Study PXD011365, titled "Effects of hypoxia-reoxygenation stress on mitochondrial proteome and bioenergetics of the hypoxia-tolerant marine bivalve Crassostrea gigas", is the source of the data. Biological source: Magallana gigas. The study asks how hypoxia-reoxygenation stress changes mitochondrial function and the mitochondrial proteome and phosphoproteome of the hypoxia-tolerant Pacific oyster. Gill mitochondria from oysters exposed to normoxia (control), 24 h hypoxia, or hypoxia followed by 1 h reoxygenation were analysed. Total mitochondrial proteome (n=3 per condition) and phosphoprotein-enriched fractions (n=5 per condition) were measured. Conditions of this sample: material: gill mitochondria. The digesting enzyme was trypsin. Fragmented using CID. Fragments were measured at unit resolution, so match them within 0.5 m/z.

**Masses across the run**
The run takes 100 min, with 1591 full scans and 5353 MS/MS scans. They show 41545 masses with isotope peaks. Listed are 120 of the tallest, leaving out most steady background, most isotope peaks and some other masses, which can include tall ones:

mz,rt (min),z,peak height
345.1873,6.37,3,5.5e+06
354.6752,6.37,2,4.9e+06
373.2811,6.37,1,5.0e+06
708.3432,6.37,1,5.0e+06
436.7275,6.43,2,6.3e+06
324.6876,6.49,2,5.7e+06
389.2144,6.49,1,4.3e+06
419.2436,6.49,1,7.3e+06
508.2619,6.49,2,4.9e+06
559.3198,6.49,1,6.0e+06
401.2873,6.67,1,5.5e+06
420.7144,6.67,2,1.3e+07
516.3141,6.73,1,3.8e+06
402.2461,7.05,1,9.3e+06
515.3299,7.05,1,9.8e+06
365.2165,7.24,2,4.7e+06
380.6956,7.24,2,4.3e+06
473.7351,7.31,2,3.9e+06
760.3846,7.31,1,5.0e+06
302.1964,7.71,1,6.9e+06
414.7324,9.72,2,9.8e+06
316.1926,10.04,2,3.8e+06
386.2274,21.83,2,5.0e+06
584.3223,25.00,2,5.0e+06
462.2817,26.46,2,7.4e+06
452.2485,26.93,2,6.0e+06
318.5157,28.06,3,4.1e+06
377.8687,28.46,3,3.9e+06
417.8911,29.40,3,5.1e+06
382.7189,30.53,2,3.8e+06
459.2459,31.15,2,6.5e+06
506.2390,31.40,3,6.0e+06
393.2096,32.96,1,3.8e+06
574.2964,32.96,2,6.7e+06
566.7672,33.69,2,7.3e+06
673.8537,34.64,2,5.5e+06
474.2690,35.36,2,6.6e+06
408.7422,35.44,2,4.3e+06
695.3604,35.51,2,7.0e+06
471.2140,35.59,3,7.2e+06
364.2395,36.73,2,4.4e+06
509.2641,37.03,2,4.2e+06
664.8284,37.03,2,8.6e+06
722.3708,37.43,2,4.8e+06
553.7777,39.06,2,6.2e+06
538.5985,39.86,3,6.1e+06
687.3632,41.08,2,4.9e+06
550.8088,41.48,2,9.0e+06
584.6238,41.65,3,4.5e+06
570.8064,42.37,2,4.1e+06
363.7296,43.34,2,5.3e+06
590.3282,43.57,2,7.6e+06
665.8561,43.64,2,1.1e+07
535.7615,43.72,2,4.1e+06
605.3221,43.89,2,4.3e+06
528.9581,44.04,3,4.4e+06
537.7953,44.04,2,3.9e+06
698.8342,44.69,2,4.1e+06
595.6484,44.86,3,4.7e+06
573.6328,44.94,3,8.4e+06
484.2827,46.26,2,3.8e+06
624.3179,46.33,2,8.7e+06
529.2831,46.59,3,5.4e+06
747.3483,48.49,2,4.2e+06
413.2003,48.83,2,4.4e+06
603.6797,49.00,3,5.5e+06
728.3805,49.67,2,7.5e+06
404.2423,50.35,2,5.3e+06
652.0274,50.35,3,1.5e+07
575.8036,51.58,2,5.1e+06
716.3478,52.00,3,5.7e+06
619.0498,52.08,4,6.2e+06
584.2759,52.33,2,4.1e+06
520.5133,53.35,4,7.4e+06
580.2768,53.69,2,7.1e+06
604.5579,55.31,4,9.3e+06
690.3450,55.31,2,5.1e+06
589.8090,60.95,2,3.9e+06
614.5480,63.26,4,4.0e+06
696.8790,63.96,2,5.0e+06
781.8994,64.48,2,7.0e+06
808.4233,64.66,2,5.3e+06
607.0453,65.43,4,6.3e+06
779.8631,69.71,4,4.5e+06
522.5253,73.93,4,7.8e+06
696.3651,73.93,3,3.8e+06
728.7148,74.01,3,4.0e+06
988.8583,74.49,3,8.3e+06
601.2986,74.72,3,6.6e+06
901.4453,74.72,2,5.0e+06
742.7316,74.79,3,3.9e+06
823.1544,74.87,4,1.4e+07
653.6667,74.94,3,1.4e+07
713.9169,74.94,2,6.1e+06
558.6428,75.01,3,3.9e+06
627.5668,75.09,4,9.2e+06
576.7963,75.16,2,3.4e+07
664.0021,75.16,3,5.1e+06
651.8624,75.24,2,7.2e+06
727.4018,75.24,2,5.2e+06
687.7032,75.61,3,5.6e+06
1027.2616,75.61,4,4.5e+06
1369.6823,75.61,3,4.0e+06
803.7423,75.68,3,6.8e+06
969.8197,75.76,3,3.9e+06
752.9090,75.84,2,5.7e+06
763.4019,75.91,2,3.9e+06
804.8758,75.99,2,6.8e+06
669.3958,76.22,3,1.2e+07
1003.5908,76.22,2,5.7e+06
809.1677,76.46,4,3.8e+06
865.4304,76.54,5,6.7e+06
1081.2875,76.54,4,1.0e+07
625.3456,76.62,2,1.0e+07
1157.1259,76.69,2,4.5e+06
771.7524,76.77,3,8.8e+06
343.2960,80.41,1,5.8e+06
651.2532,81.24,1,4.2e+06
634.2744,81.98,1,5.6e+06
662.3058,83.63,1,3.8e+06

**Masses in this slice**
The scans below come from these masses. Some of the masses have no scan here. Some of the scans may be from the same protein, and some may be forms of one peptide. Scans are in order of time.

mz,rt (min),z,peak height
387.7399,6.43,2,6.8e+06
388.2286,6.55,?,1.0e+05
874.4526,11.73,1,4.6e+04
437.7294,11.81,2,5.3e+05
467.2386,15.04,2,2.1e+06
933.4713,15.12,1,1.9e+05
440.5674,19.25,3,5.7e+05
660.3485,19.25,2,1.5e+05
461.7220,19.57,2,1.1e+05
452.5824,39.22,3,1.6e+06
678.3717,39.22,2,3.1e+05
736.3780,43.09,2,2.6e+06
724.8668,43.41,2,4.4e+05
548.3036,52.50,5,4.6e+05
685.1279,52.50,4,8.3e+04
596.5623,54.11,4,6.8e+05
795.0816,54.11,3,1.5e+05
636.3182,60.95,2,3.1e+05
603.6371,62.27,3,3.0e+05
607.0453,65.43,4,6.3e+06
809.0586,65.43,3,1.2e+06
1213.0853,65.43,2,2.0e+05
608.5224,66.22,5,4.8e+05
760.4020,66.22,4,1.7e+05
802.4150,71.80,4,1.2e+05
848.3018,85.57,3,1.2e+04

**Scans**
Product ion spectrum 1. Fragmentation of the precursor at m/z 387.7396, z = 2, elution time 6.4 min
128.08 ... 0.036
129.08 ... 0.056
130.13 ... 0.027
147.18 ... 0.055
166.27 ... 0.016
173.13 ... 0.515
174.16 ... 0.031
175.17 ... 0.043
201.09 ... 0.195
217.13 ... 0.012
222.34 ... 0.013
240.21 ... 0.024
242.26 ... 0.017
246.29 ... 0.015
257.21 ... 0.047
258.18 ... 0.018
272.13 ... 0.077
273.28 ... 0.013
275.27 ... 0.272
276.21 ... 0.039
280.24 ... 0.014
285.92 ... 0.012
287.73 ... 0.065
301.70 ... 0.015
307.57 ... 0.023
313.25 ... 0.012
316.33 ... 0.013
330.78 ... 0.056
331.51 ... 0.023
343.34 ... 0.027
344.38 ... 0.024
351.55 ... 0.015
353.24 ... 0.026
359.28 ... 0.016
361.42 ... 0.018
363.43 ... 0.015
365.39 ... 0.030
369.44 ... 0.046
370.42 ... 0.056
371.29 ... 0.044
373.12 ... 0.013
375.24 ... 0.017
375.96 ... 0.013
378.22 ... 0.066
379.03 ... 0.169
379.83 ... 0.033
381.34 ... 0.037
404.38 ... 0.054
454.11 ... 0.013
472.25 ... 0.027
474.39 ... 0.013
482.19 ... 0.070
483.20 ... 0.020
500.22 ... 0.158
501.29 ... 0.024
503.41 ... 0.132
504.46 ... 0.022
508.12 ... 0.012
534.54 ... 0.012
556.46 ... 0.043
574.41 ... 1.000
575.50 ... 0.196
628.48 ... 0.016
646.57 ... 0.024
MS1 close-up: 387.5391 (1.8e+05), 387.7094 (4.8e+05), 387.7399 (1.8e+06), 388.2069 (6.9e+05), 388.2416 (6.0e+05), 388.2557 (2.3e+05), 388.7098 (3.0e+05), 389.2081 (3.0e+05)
Candidate: SIAVEKK 0.98
Protein: Pyruvate carboxylase (A0A8W8HSZ2, Magallana gigas)
Ions assigned:
* 147.18 = y_1
* 173.13 = a_2
* 201.09 = b_2
* 257.21 = y_2-H2O
* 272.13 = b_3
* 275.27 = y_2
* 287.73 = y_5(2+)
* 353.24 = b_4-H2O
* 371.29 = b_4
* 379.03 = p-H2O(2+)
* 404.38 = y_3
* 500.22 = b_5
* 501.29 = b_5 iso1
* 503.41 = y_4
* 504.46 = y_4 iso1
* 556.46 = y_5-H2O
* 574.41 = y_5
* 575.50 = y_5 iso1

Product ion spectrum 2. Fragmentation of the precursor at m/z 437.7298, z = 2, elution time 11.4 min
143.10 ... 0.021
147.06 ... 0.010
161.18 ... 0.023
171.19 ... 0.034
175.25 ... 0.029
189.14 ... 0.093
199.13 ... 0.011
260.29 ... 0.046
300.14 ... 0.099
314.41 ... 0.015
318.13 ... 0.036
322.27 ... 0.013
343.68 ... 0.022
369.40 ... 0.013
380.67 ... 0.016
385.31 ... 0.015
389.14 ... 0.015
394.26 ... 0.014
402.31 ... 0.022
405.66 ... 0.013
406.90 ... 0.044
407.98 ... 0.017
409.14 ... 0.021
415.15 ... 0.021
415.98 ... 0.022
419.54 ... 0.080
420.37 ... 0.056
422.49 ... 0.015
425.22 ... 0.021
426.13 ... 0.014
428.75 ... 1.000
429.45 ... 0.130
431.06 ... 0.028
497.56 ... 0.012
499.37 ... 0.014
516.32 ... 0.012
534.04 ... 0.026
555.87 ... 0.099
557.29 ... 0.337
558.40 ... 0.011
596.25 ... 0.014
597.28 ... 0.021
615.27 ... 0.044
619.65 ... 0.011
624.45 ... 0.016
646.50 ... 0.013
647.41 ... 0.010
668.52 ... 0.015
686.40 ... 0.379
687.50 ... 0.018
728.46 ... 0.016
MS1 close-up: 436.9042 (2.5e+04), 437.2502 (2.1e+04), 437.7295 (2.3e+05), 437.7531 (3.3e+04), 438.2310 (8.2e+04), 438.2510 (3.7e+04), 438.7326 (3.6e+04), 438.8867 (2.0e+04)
Candidate: STEPAELK 0.99
Protein: Sema domain-containing protein (A0A8W8LTE6, Magallana gigas)
Ions assigned:
* 161.18 = a_2
* 171.19 = b_2-H2O
* 189.14 = b_2
* 260.29 = y_2
* 300.14 = b_3-H2O
* 318.13 = b_3
* 343.68 = y_6(2+)
* 415.15 = b_4
* 428.75 = p-H2O(2+)
* 429.45 = p-NH3(2+)
* 557.29 = y_5
* 558.40 = y_5 iso1
* 597.28 = b_6-H2O
* 615.27 = b_6
* 686.40 = y_6
* 687.50 = y_6 iso1

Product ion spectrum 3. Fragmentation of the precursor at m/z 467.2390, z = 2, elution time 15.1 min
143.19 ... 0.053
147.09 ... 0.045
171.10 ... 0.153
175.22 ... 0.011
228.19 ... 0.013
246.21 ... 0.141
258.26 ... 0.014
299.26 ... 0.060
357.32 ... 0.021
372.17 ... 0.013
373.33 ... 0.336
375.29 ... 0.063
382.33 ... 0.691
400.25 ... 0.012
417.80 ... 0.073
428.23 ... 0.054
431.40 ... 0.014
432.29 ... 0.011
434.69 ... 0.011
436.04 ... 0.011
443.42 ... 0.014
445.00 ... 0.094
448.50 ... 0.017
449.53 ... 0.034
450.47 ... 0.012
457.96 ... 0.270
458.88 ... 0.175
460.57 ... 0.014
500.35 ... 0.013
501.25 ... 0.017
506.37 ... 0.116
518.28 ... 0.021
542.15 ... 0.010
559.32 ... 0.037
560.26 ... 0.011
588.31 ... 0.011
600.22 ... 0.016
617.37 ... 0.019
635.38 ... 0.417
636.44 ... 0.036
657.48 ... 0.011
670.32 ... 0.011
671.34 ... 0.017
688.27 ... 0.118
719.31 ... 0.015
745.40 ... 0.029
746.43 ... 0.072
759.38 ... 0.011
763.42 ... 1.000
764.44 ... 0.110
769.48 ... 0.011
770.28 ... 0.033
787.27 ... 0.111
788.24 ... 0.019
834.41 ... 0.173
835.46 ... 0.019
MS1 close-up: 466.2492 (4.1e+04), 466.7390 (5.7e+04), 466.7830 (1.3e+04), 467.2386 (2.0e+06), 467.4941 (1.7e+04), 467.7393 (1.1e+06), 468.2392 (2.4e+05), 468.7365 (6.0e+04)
Candidate: VAQEMEVK 0.99
Protein: Pyruvate carboxylase (A0A8W8HSZ2, Magallana gigas)
Ions assigned:
* 143.19 = a_2
* 147.09 = y_1
* 171.10 = b_2
* 246.21 = y_2
* 299.26 = b_3
* 357.32 = y_3-H2O
* 373.33 = y_6-H2O(2+)
* 375.29 = y_3
* 382.33 = y_6(2+)
* 417.80 = y_7(2+)
* 428.23 = b_4
* 506.37 = y_4
* 559.32 = b_5
* 560.26 = b_5 iso1
* 635.38 = y_5
* 636.44 = y_5 iso1
* 688.27 = b_6
* 745.40 = y_6-H2O
* 746.43 = y_6-NH3
* 763.42 = y_6
* 764.44 = y_6 iso1
* 770.28 = b_7-NH3
* 787.27 = b_7
* 788.24 = b_7 iso1
* 834.41 = y_7
* 835.46 = y_7 iso1

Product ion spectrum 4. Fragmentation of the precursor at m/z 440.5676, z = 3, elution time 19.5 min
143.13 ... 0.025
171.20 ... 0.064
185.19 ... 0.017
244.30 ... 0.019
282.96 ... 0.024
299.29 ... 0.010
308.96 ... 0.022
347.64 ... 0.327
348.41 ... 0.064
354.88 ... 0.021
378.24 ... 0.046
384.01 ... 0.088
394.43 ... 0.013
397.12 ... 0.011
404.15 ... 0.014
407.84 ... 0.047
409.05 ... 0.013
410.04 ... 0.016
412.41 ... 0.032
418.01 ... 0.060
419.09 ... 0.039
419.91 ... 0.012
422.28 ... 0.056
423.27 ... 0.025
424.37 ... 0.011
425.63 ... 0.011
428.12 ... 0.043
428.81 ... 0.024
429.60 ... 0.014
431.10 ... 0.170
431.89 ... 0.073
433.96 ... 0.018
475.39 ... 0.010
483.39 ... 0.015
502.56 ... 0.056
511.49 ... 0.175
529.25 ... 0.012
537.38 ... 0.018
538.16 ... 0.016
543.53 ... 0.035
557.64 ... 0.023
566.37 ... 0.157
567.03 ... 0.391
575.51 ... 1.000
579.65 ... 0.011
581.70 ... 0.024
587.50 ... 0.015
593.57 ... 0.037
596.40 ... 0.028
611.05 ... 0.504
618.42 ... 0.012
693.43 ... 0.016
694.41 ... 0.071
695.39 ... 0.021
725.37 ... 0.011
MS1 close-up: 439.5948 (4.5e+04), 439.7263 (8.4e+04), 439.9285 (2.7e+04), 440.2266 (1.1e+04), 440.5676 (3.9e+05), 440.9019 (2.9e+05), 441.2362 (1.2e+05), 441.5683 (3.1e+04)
Against scan 3, the neutral mass is about 386.22 Da heavier. The peaks in common include that scan's b_2. Shifted by that mass, divided by the ion's charge: scan 3's y_6(2+) to 575.51 (y_9(2+) here), y_7(2+) to 611.05 (y_10(2+) here).
Candidate: VAQEM[Oxidation]EVKIEK 0.95
Protein: Pyruvate carboxylase (A0A8W8HSZ2, Magallana gigas)
Ions assigned:
* 143.13 = a_2
* 171.20 = b_2
* 308.96 = y_5(2+)
* 384.01 = y_9(3+)
* 511.49 = y_8(2+)
* 566.37 = y_9-H2O(2+)
* 575.51 = y_9(2+)
* 611.05 = y_10(2+)

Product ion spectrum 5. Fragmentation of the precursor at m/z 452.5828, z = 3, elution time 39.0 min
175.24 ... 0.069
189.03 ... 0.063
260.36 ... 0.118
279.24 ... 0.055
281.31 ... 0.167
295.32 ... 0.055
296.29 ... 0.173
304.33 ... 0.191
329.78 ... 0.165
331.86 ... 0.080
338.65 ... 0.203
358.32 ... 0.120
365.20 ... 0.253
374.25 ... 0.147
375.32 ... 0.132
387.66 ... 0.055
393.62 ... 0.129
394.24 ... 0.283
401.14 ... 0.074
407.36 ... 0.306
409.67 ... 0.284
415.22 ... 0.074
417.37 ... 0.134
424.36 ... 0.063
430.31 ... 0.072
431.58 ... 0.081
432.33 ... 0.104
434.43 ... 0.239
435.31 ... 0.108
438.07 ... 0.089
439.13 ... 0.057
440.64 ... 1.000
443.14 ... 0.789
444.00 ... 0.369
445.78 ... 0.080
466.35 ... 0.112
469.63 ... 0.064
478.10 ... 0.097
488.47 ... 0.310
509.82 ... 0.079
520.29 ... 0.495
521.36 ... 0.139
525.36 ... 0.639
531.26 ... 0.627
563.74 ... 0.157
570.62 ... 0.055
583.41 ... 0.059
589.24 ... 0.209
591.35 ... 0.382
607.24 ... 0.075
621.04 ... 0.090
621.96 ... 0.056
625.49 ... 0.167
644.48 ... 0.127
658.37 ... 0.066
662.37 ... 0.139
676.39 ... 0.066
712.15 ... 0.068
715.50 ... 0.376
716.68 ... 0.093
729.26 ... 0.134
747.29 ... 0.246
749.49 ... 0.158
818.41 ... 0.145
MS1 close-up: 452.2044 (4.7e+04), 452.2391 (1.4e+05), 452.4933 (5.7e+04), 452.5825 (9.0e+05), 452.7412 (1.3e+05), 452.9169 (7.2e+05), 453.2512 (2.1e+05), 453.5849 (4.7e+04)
Candidate: EQHVISAALYPK 0.98
Protein: Pyruvate carboxylase (A0A8W8HSZ2, Magallana gigas)
Ions assigned:
* 296.29 = y_5(2+)
* 304.33 = b_5(2+)
* 331.86 = y_6(2+)
* 374.25 = b_7-H2O(2+)
* 407.36 = y_3
* 466.35 = b_9-H2O(2+) or a_4
* 520.29 = y_4
* 521.36 = y_4 iso1
* 589.24 = b_5-H2O
* 591.35 = y_5
* 607.24 = b_5
* 662.37 = y_6
* 676.39 = b_6-H2O
* 749.49 = y_7

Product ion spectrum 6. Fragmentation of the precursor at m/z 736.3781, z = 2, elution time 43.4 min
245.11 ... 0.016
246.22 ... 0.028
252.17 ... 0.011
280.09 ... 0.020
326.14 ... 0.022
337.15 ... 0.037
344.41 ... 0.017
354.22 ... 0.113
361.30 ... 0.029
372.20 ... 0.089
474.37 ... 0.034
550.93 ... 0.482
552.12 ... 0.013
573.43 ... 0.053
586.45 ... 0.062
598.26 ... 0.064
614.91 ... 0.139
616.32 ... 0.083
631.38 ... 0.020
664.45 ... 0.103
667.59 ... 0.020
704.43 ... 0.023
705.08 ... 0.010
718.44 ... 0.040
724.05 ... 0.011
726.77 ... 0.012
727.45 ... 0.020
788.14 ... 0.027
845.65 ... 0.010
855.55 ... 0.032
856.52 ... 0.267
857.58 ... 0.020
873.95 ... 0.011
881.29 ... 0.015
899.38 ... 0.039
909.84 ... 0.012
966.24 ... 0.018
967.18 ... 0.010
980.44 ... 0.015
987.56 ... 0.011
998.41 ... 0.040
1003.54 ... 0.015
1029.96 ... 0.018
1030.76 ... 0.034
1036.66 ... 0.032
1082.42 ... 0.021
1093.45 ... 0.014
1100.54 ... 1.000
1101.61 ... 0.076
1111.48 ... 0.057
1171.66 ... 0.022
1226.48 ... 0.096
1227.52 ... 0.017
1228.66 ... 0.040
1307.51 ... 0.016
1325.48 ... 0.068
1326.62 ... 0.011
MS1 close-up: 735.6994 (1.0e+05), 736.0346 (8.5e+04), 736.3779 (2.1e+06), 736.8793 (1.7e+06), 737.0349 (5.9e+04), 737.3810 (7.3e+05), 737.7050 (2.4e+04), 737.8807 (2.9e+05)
Candidate: GSVGAPM[Oxidation]PGEVIDVK 0.99
Protein: Pyruvate carboxylase (A0A8W8HSZ2, Magallana gigas)
Ions assigned:
* 246.22 = y_2
* 354.22 = b_5-H2O
* 361.30 = y_3
* 372.20 = b_5
* 474.37 = y_4
* 550.93 = y_10(2+)
* 573.43 = y_5
* 586.45 = y_11(2+)
* 598.26 = b_7-H2O
* 614.91 = y_12(2+)
* 616.32 = b_7
* 664.45 = y_13(2+)
* 856.52 = y_8
* 857.58 = y_8 iso1
* 899.38 = b_10
* 998.41 = b_11
* 1082.42 = y_10-H2O
* 1100.54 = y_10
* 1101.61 = y_10 iso1
* 1111.48 = b_12
* 1171.66 = y_11
* 1226.48 = b_13
* 1227.52 = b_13 iso1
* 1228.66 = y_12
* 1325.48 = b_14
* 1326.62 = b_14 iso1

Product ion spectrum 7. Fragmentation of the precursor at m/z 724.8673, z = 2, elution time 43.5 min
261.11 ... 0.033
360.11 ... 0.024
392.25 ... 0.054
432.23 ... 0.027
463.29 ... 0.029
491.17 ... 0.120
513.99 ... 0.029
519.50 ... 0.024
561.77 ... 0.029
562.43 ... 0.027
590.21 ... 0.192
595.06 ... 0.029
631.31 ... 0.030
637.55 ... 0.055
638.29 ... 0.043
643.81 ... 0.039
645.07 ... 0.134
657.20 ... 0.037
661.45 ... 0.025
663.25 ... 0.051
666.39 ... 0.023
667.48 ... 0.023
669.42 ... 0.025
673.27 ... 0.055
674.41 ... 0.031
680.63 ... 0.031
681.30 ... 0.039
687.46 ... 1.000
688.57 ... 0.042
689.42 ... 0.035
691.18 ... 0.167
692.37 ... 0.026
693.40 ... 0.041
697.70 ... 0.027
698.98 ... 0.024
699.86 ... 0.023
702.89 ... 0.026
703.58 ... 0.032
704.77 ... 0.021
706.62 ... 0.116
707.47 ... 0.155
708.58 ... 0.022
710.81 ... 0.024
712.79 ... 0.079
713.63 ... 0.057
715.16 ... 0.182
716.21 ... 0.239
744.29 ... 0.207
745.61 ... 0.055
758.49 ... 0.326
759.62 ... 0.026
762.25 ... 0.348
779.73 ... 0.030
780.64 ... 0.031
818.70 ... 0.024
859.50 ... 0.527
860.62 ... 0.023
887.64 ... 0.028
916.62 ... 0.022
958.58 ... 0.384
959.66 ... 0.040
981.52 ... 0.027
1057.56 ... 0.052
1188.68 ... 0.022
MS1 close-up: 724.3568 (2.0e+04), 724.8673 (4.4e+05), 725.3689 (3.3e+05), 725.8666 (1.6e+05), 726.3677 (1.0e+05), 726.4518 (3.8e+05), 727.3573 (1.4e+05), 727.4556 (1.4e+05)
Candidate: MEMVVTAPASGTVR 0.99
Protein: Pyruvate carboxylase (A0A8W8HSZ2, Magallana gigas)
Ions assigned:
* 261.11 = b_2
* 392.25 = b_3
* 432.23 = y_4
* 463.29 = a_4
* 491.17 = b_4
* 590.21 = b_5 or y_6
* 663.25 = a_6
* 669.42 = y_7-H2O
* 673.27 = b_6-H2O
* 674.41 = b_6-H2O iso1
* 687.46 = y_7
* 688.57 = y_7 iso1
* 691.18 = b_6
* 692.37 = b_6 iso1
* 744.29 = b_7-H2O
* 758.49 = y_8
* 759.62 = y_8 iso1
* 762.25 = b_7
* 859.50 = y_9
* 860.62 = y_9 iso1
* 958.58 = y_10
* 959.66 = y_10 iso1
* 1057.56 = y_11
* 1188.68 = y_12

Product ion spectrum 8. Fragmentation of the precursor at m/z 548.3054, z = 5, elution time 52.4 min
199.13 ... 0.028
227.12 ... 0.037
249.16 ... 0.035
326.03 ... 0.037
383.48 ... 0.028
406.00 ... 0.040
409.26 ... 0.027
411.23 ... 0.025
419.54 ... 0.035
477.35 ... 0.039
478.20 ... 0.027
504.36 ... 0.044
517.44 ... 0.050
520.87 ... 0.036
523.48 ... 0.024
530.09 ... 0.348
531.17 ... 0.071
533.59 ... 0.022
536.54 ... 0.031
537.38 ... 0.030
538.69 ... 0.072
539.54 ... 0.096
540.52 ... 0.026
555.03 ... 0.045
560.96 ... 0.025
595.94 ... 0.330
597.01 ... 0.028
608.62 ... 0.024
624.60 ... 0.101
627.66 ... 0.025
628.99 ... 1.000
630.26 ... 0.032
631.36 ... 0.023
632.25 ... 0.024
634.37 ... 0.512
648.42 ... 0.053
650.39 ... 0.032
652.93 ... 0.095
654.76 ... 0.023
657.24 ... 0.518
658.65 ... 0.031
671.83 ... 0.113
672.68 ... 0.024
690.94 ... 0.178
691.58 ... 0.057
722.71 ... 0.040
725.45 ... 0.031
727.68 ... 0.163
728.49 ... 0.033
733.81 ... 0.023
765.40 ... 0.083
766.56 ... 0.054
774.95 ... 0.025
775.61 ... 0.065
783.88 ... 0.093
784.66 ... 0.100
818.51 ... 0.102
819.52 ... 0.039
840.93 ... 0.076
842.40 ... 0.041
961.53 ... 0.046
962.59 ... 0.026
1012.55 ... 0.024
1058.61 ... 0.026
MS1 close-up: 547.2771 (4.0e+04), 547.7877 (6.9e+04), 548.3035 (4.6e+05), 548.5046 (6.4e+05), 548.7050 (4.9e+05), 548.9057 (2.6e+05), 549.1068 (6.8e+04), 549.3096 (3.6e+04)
Candidate: ILKGQQGLDSRPGESLPPVDFDKLK 0.99
Protein: Pyruvate carboxylase (A0A8W8HSZ2, Magallana gigas)
Ions assigned:
* 199.13 = a_2
* 227.12 = b_2
* 530.09 = y_9(2+)
* 595.94 = y_16(3+)
* 634.37 = y_17(3+)
* 671.83 = y_18(3+)
* 690.94 = y_19(3+) or b_20-H2O(3+)
* 725.45 = b_7
* 765.40 = y_6
* 783.88 = b_15(2+)
* 961.53 = y_8
* 962.59 = y_8 iso1
* 1058.61 = y_9

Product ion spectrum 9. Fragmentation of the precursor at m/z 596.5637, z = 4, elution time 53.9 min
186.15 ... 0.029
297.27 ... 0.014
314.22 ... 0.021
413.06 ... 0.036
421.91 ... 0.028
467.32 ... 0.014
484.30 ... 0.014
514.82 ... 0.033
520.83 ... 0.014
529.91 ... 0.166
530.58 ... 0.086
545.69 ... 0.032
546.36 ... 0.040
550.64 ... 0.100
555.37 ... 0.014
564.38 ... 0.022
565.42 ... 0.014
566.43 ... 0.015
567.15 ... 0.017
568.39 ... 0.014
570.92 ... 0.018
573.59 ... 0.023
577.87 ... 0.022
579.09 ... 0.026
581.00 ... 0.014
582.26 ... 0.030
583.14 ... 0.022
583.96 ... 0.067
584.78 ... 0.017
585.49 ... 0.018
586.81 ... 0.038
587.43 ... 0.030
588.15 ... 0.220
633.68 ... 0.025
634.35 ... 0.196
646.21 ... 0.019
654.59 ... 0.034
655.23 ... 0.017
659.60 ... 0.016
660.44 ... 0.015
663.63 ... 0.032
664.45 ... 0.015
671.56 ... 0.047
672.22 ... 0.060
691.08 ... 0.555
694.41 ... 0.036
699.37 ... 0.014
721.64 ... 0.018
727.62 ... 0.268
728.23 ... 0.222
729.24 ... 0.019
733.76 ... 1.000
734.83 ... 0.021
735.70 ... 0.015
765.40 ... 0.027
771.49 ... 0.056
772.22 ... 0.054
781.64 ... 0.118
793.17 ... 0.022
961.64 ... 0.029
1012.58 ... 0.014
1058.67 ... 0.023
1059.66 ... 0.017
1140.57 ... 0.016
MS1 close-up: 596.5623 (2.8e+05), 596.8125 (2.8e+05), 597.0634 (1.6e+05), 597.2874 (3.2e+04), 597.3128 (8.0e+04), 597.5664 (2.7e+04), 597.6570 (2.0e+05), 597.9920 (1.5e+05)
Against scan 8, the neutral mass is about 354.26 Da lighter. The peaks in common include that scan's y_6, y_8, y_9, y_9(2+) and y_17(3+).
Candidate: GQQGLDSRPGESLPPVDFDKLK 0.99
Protein: Pyruvate carboxylase (A0A8W8HSZ2, Magallana gigas)
Ions assigned:
* 186.15 = b_2
* 314.22 = b_3
* 421.91 = b_8(2+)
* 514.82 = y_14(3+)
* 529.91 = y_9(2+)
* 582.26 = b_6-NH3
* 634.35 = y_17(3+)
* 663.63 = b_13(2+)
* 691.08 = y_19(3+)
* 694.41 = y_12(2+)
* 727.62 = y_20-H2O(3+)
* 733.76 = y_20(3+)
* 765.40 = y_6
* 771.49 = y_14(2+)
* 961.64 = y_8
* 1058.67 = y_9
* 1059.66 = y_9 iso1

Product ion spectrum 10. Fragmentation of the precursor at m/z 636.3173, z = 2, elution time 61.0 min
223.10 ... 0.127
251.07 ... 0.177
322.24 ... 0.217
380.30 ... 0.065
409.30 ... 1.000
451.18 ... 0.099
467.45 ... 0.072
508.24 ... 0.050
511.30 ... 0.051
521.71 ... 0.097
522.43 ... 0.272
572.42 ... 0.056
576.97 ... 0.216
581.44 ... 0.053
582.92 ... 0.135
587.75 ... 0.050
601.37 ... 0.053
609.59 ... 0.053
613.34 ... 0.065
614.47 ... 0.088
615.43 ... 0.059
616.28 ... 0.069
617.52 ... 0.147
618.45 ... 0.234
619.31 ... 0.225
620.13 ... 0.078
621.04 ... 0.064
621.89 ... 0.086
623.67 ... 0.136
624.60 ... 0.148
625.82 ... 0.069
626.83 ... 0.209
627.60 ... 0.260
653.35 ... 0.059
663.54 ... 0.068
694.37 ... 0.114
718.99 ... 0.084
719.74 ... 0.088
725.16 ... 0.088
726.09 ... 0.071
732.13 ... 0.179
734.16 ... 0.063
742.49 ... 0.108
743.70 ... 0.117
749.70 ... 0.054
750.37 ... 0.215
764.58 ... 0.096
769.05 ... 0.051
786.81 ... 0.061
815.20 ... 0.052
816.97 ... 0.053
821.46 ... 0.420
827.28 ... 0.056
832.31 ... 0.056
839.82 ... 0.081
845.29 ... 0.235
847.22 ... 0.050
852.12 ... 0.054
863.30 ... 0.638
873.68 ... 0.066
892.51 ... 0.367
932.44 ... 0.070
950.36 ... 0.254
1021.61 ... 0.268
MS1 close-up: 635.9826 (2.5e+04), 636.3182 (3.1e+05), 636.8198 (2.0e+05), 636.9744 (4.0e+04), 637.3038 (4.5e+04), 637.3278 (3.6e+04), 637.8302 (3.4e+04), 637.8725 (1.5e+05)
Candidate: SYEAGELLSFR 0.99
Protein: Sushi, von Willebrand factor type A, EGF and pentraxin domain-containing protein 1 (A0A8W8JQB4, Magallana gigas) (or a close relative)
Ions assigned:
* 223.10 = a_2
* 251.07 = b_2
* 322.24 = y_2
* 380.30 = b_3
* 409.30 = y_3
* 451.18 = b_4
* 508.24 = b_5
* 511.30 = y_9(2+)
* 522.43 = y_4
* 618.45 = y_5-NH3
* 627.60 = p-H2O(2+)
* 750.37 = b_7
* 764.58 = y_6
* 821.46 = y_7
* 845.29 = b_8-H2O
* 863.30 = b_8
* 892.51 = y_8
* 932.44 = b_9-H2O
* 950.36 = b_9
* 1021.61 = y_9

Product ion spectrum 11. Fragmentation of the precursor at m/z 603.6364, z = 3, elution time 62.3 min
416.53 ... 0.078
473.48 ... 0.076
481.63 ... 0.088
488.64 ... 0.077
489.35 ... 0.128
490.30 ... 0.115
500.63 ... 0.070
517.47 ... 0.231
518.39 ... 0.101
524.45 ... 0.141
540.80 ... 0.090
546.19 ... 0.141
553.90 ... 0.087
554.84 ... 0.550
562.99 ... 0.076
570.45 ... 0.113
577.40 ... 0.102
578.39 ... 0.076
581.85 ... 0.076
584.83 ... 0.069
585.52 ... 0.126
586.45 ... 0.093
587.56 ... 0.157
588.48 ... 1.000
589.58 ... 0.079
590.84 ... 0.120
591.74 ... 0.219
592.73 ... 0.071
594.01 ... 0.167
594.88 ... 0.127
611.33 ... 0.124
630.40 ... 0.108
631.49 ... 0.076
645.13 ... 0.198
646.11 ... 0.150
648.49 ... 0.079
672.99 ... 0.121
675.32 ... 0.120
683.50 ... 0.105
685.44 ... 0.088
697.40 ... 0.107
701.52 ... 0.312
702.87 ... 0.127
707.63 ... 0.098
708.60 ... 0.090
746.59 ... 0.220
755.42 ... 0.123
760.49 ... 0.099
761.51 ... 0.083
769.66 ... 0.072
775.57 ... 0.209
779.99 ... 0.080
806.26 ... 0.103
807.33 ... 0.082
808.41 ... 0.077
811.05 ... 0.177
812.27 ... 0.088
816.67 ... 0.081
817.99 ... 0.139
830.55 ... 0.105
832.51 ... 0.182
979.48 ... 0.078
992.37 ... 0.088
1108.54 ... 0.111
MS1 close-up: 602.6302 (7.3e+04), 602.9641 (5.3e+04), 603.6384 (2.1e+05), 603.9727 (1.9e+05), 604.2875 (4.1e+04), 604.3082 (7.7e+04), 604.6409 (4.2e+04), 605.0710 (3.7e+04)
Candidate: NGEREVFFELN[Deamidated]GQLR 0.95
Protein: Pyruvate carboxylase (A0A8W8HSZ2, Magallana gigas)
Ions assigned:
* 473.48 = y_4
* 489.35 = y_8(2+)
* 554.84 = b_9(2+)
* 562.99 = y_9(2+)
* 570.45 = y_5-H2O
* 588.48 = y_5
* 589.58 = y_5 iso1
* 611.33 = b_10(2+)
* 683.50 = y_6-H2O
* 685.44 = b_6
* 697.40 = b_12(2+)
* 701.52 = y_6
* 817.99 = b_14(2+)
* 830.55 = y_7
* 832.51 = b_7
* 979.48 = b_8
* 1108.54 = b_9

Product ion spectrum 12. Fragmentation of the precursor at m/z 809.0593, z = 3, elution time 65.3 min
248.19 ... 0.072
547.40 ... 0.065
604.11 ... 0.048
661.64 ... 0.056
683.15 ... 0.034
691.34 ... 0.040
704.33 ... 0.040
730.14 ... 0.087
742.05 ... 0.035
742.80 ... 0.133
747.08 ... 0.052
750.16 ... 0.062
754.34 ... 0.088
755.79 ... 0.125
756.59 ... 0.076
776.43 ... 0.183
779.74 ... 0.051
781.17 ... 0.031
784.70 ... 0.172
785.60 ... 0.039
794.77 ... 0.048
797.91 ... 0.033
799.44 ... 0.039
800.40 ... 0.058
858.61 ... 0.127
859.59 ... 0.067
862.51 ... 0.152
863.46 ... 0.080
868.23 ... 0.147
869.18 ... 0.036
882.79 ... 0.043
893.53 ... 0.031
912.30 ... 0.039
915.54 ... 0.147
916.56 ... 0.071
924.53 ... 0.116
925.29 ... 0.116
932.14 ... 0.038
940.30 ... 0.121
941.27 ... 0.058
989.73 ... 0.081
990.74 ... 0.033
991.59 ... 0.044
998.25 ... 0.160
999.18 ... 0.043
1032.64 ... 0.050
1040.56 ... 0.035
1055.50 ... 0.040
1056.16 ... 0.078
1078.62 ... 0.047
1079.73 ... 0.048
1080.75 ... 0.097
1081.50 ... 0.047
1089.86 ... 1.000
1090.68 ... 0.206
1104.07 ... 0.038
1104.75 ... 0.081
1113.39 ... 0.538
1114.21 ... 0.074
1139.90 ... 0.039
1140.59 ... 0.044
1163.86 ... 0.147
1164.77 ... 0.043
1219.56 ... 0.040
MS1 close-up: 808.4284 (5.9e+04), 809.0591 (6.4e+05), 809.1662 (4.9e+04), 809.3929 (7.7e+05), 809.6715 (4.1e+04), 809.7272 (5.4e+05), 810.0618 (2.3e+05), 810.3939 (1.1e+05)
Candidate: VTDDFLEFHDKYGPVDALDTK 0.99
Protein: Pyruvate carboxylase (A0A8W8HSZ2, Magallana gigas)
Ions assigned:
* 248.19 = y_2
* 547.40 = y_5
* 604.11 = y_11(2+)
* 661.64 = y_12(2+)
* 691.34 = b_6
* 730.14 = y_13(2+)
* 742.80 = y_19(3+)
* 755.79 = b_12(2+)
* 776.43 = y_20(3+)
* 784.70 = b_13(2+)
* 858.61 = y_8
* 859.59 = y_8 iso1
* 868.23 = y_15(2+)
* 882.79 = b_15(2+)
* 915.54 = y_9
* 916.56 = y_9 iso1
* 924.53 = y_16(2+)
* 940.30 = b_16(2+)
* 998.25 = y_17(2+)
* 1078.62 = y_10
* 1080.75 = b_19-H2O(2+)
* 1089.86 = b_19(2+)
* 1113.39 = y_19(2+)
* 1163.86 = y_20(2+)
* 1219.56 = b_10

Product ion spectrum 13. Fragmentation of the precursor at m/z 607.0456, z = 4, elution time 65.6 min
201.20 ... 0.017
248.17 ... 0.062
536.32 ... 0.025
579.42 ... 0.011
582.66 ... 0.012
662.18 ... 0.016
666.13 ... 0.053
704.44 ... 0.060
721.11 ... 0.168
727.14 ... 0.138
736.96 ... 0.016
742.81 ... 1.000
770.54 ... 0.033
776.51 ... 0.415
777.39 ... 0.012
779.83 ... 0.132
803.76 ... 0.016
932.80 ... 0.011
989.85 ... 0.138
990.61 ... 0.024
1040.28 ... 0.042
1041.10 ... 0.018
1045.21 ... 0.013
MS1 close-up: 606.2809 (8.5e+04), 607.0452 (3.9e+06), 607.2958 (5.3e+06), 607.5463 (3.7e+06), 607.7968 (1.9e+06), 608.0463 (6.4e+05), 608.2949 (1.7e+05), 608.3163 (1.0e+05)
The same neutral mass as scan 12, at another charge and at about the same time. Shared peaks include scan 12's y_2, y_19(3+) and y_20(3+).
Candidate: VTDDFLEFHDKYGPVDALDTK 0.90
Protein: Pyruvate carboxylase (A0A8W8HSZ2, Magallana gigas)
Ions assigned:
* 201.20 = b_2
* 248.17 = y_2
* 536.32 = y_14(3+)
* 704.44 = y_18(3+)
* 727.14 = b_19(3+)
* 742.81 = y_19(3+)
* 776.51 = y_20(3+)
* 989.85 = y_17-NH3(2+)

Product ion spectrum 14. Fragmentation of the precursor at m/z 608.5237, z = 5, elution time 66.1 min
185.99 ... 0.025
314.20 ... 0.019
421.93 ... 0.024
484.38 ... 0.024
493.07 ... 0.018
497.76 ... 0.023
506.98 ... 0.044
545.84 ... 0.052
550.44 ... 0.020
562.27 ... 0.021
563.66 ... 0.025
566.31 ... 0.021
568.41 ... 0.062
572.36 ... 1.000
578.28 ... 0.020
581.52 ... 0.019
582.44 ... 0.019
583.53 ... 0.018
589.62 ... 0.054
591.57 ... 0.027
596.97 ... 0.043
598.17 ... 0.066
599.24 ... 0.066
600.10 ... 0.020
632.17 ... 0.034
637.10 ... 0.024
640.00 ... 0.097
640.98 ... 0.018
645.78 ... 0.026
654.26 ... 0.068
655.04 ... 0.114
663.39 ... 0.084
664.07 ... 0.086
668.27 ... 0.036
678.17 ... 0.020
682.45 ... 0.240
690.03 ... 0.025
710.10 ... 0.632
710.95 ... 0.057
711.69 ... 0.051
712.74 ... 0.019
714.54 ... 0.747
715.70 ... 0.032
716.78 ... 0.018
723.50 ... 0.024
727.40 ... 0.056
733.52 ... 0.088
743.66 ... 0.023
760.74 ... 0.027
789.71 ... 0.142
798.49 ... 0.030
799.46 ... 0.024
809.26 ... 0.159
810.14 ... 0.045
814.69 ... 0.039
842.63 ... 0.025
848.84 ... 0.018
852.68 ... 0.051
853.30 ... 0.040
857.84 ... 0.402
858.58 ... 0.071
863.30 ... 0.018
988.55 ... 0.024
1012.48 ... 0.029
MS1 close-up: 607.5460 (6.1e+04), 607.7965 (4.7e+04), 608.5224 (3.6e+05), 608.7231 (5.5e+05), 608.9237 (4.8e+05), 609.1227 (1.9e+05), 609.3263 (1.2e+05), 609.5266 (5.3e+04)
Compared with scan 9, this peptide measures about 655.36 Da heavier. Shared peaks include that scan's b_3 and b_13(2+). Shifted by that mass, divided by the ion's charge: that scan's y_9(2+) to 857.84 (y_15(2+) here), y_14(3+) to 733.52 (y_20(3+) here).
Candidate: GQQGLDSRPGESLPPVDFDKLKADLVEK 0.90
Protein: Pyruvate carboxylase (A0A8W8HSZ2, Magallana gigas)
Ions assigned:
* 314.20 = b_3
* 484.38 = b_5
* 572.36 = y_15(3+)
* 599.24 = b_6
* 600.10 = b_6 iso1
* 663.39 = b_13(2+)
* 668.27 = b_7-H2O
* 733.52 = y_20(3+)
* 809.26 = y_14(2+)
* 857.84 = y_15(2+)

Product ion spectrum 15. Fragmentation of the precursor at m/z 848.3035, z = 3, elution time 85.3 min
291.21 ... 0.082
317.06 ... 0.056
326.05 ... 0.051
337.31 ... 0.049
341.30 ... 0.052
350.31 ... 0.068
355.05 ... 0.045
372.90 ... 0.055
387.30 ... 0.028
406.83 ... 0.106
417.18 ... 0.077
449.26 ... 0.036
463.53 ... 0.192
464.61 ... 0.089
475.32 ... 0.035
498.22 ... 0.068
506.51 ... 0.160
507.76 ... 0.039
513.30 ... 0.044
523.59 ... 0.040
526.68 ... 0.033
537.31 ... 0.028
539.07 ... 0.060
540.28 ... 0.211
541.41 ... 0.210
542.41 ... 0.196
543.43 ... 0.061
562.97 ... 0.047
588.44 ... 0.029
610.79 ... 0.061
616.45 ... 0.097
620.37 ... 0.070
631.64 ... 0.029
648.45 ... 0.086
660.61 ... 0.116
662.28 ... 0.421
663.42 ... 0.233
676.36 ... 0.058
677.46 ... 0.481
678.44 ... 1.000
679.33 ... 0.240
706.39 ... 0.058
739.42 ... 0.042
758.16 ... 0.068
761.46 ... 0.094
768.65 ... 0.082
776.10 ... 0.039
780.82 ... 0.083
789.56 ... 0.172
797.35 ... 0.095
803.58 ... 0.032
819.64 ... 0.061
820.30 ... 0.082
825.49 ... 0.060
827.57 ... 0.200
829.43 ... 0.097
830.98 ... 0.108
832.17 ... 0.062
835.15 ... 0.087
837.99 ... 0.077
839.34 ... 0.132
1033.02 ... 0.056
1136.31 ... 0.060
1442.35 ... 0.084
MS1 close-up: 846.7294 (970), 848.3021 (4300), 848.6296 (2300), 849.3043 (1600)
Candidate: no reliable match

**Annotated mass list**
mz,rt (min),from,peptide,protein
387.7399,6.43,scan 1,SIAVEKK,Pyruvate carboxylase (A0A8W8HSZ2)
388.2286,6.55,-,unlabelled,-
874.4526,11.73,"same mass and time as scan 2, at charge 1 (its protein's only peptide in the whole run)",STEPAELK,Sema domain-containing protein (A0A8W8LTE6) (rests on one peptide)
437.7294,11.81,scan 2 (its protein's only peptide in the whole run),STEPAELK,Sema domain-containing protein (A0A8W8LTE6) (rests on one peptide)
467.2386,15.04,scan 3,VAQEMEVK,Pyruvate carboxylase (A0A8W8HSZ2)
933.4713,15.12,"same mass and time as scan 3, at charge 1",VAQEMEVK,Pyruvate carboxylase (A0A8W8HSZ2)
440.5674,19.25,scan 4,VAQEM[Oxidation]EVKIEK,Pyruvate carboxylase (A0A8W8HSZ2)
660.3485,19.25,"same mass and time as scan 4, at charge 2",VAQEM[Oxidation]EVKIEK,Pyruvate carboxylase (A0A8W8HSZ2)
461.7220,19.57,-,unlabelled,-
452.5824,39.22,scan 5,EQHVISAALYPK,Pyruvate carboxylase (A0A8W8HSZ2)
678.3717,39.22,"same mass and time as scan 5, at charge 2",EQHVISAALYPK,Pyruvate carboxylase (A0A8W8HSZ2)
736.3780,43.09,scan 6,GSVGAPM[Oxidation]PGEVIDVK,Pyruvate carboxylase (A0A8W8HSZ2)
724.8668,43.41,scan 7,MEMVVTAPASGTVR,Pyruvate carboxylase (A0A8W8HSZ2)
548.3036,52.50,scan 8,ILKGQQGLDSRPGESLPPVDFDKLK,Pyruvate carboxylase (A0A8W8HSZ2)
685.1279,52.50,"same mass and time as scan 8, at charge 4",ILKGQQGLDSRPGESLPPVDFDKLK,Pyruvate carboxylase (A0A8W8HSZ2)
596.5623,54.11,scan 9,GQQGLDSRPGESLPPVDFDKLK,Pyruvate carboxylase (A0A8W8HSZ2)
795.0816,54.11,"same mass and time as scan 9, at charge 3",GQQGLDSRPGESLPPVDFDKLK,Pyruvate carboxylase (A0A8W8HSZ2)
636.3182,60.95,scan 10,SYEAGELLSFR,"Sushi, von Willebrand factor type A, EGF and pentraxin domain-containing protein 1 (A0A8W8JQB4) (or a close relative)"
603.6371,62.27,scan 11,NGEREVFFELN[Deamidated]GQLR,Pyruvate carboxylase (A0A8W8HSZ2)
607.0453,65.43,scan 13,VTDDFLEFHDKYGPVDALDTK,Pyruvate carboxylase (A0A8W8HSZ2)
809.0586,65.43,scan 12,VTDDFLEFHDKYGPVDALDTK,Pyruvate carboxylase (A0A8W8HSZ2)
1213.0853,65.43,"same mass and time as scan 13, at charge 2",VTDDFLEFHDKYGPVDALDTK,Pyruvate carboxylase (A0A8W8HSZ2)
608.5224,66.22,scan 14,GQQGLDSRPGESLPPVDFDKLKADLVEK,Pyruvate carboxylase (A0A8W8HSZ2)
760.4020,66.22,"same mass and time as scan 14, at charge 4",GQQGLDSRPGESLPPVDFDKLKADLVEK,Pyruvate carboxylase (A0A8W8HSZ2)
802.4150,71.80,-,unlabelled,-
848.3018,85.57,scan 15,unlabelled,-

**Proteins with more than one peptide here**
- Scans 1, 3, 4, 5, 6, 7, 8, 9, 11, 12, 13 and 14: 11 peptides of Pyruvate carboxylase (A0A8W8HSZ2, Magallana gigas). These scans cover residues 1007-1037, 1044-1076, 1084-1094, 1111-1125, 1150-1164 and 1185-1205 of its 1220 residues.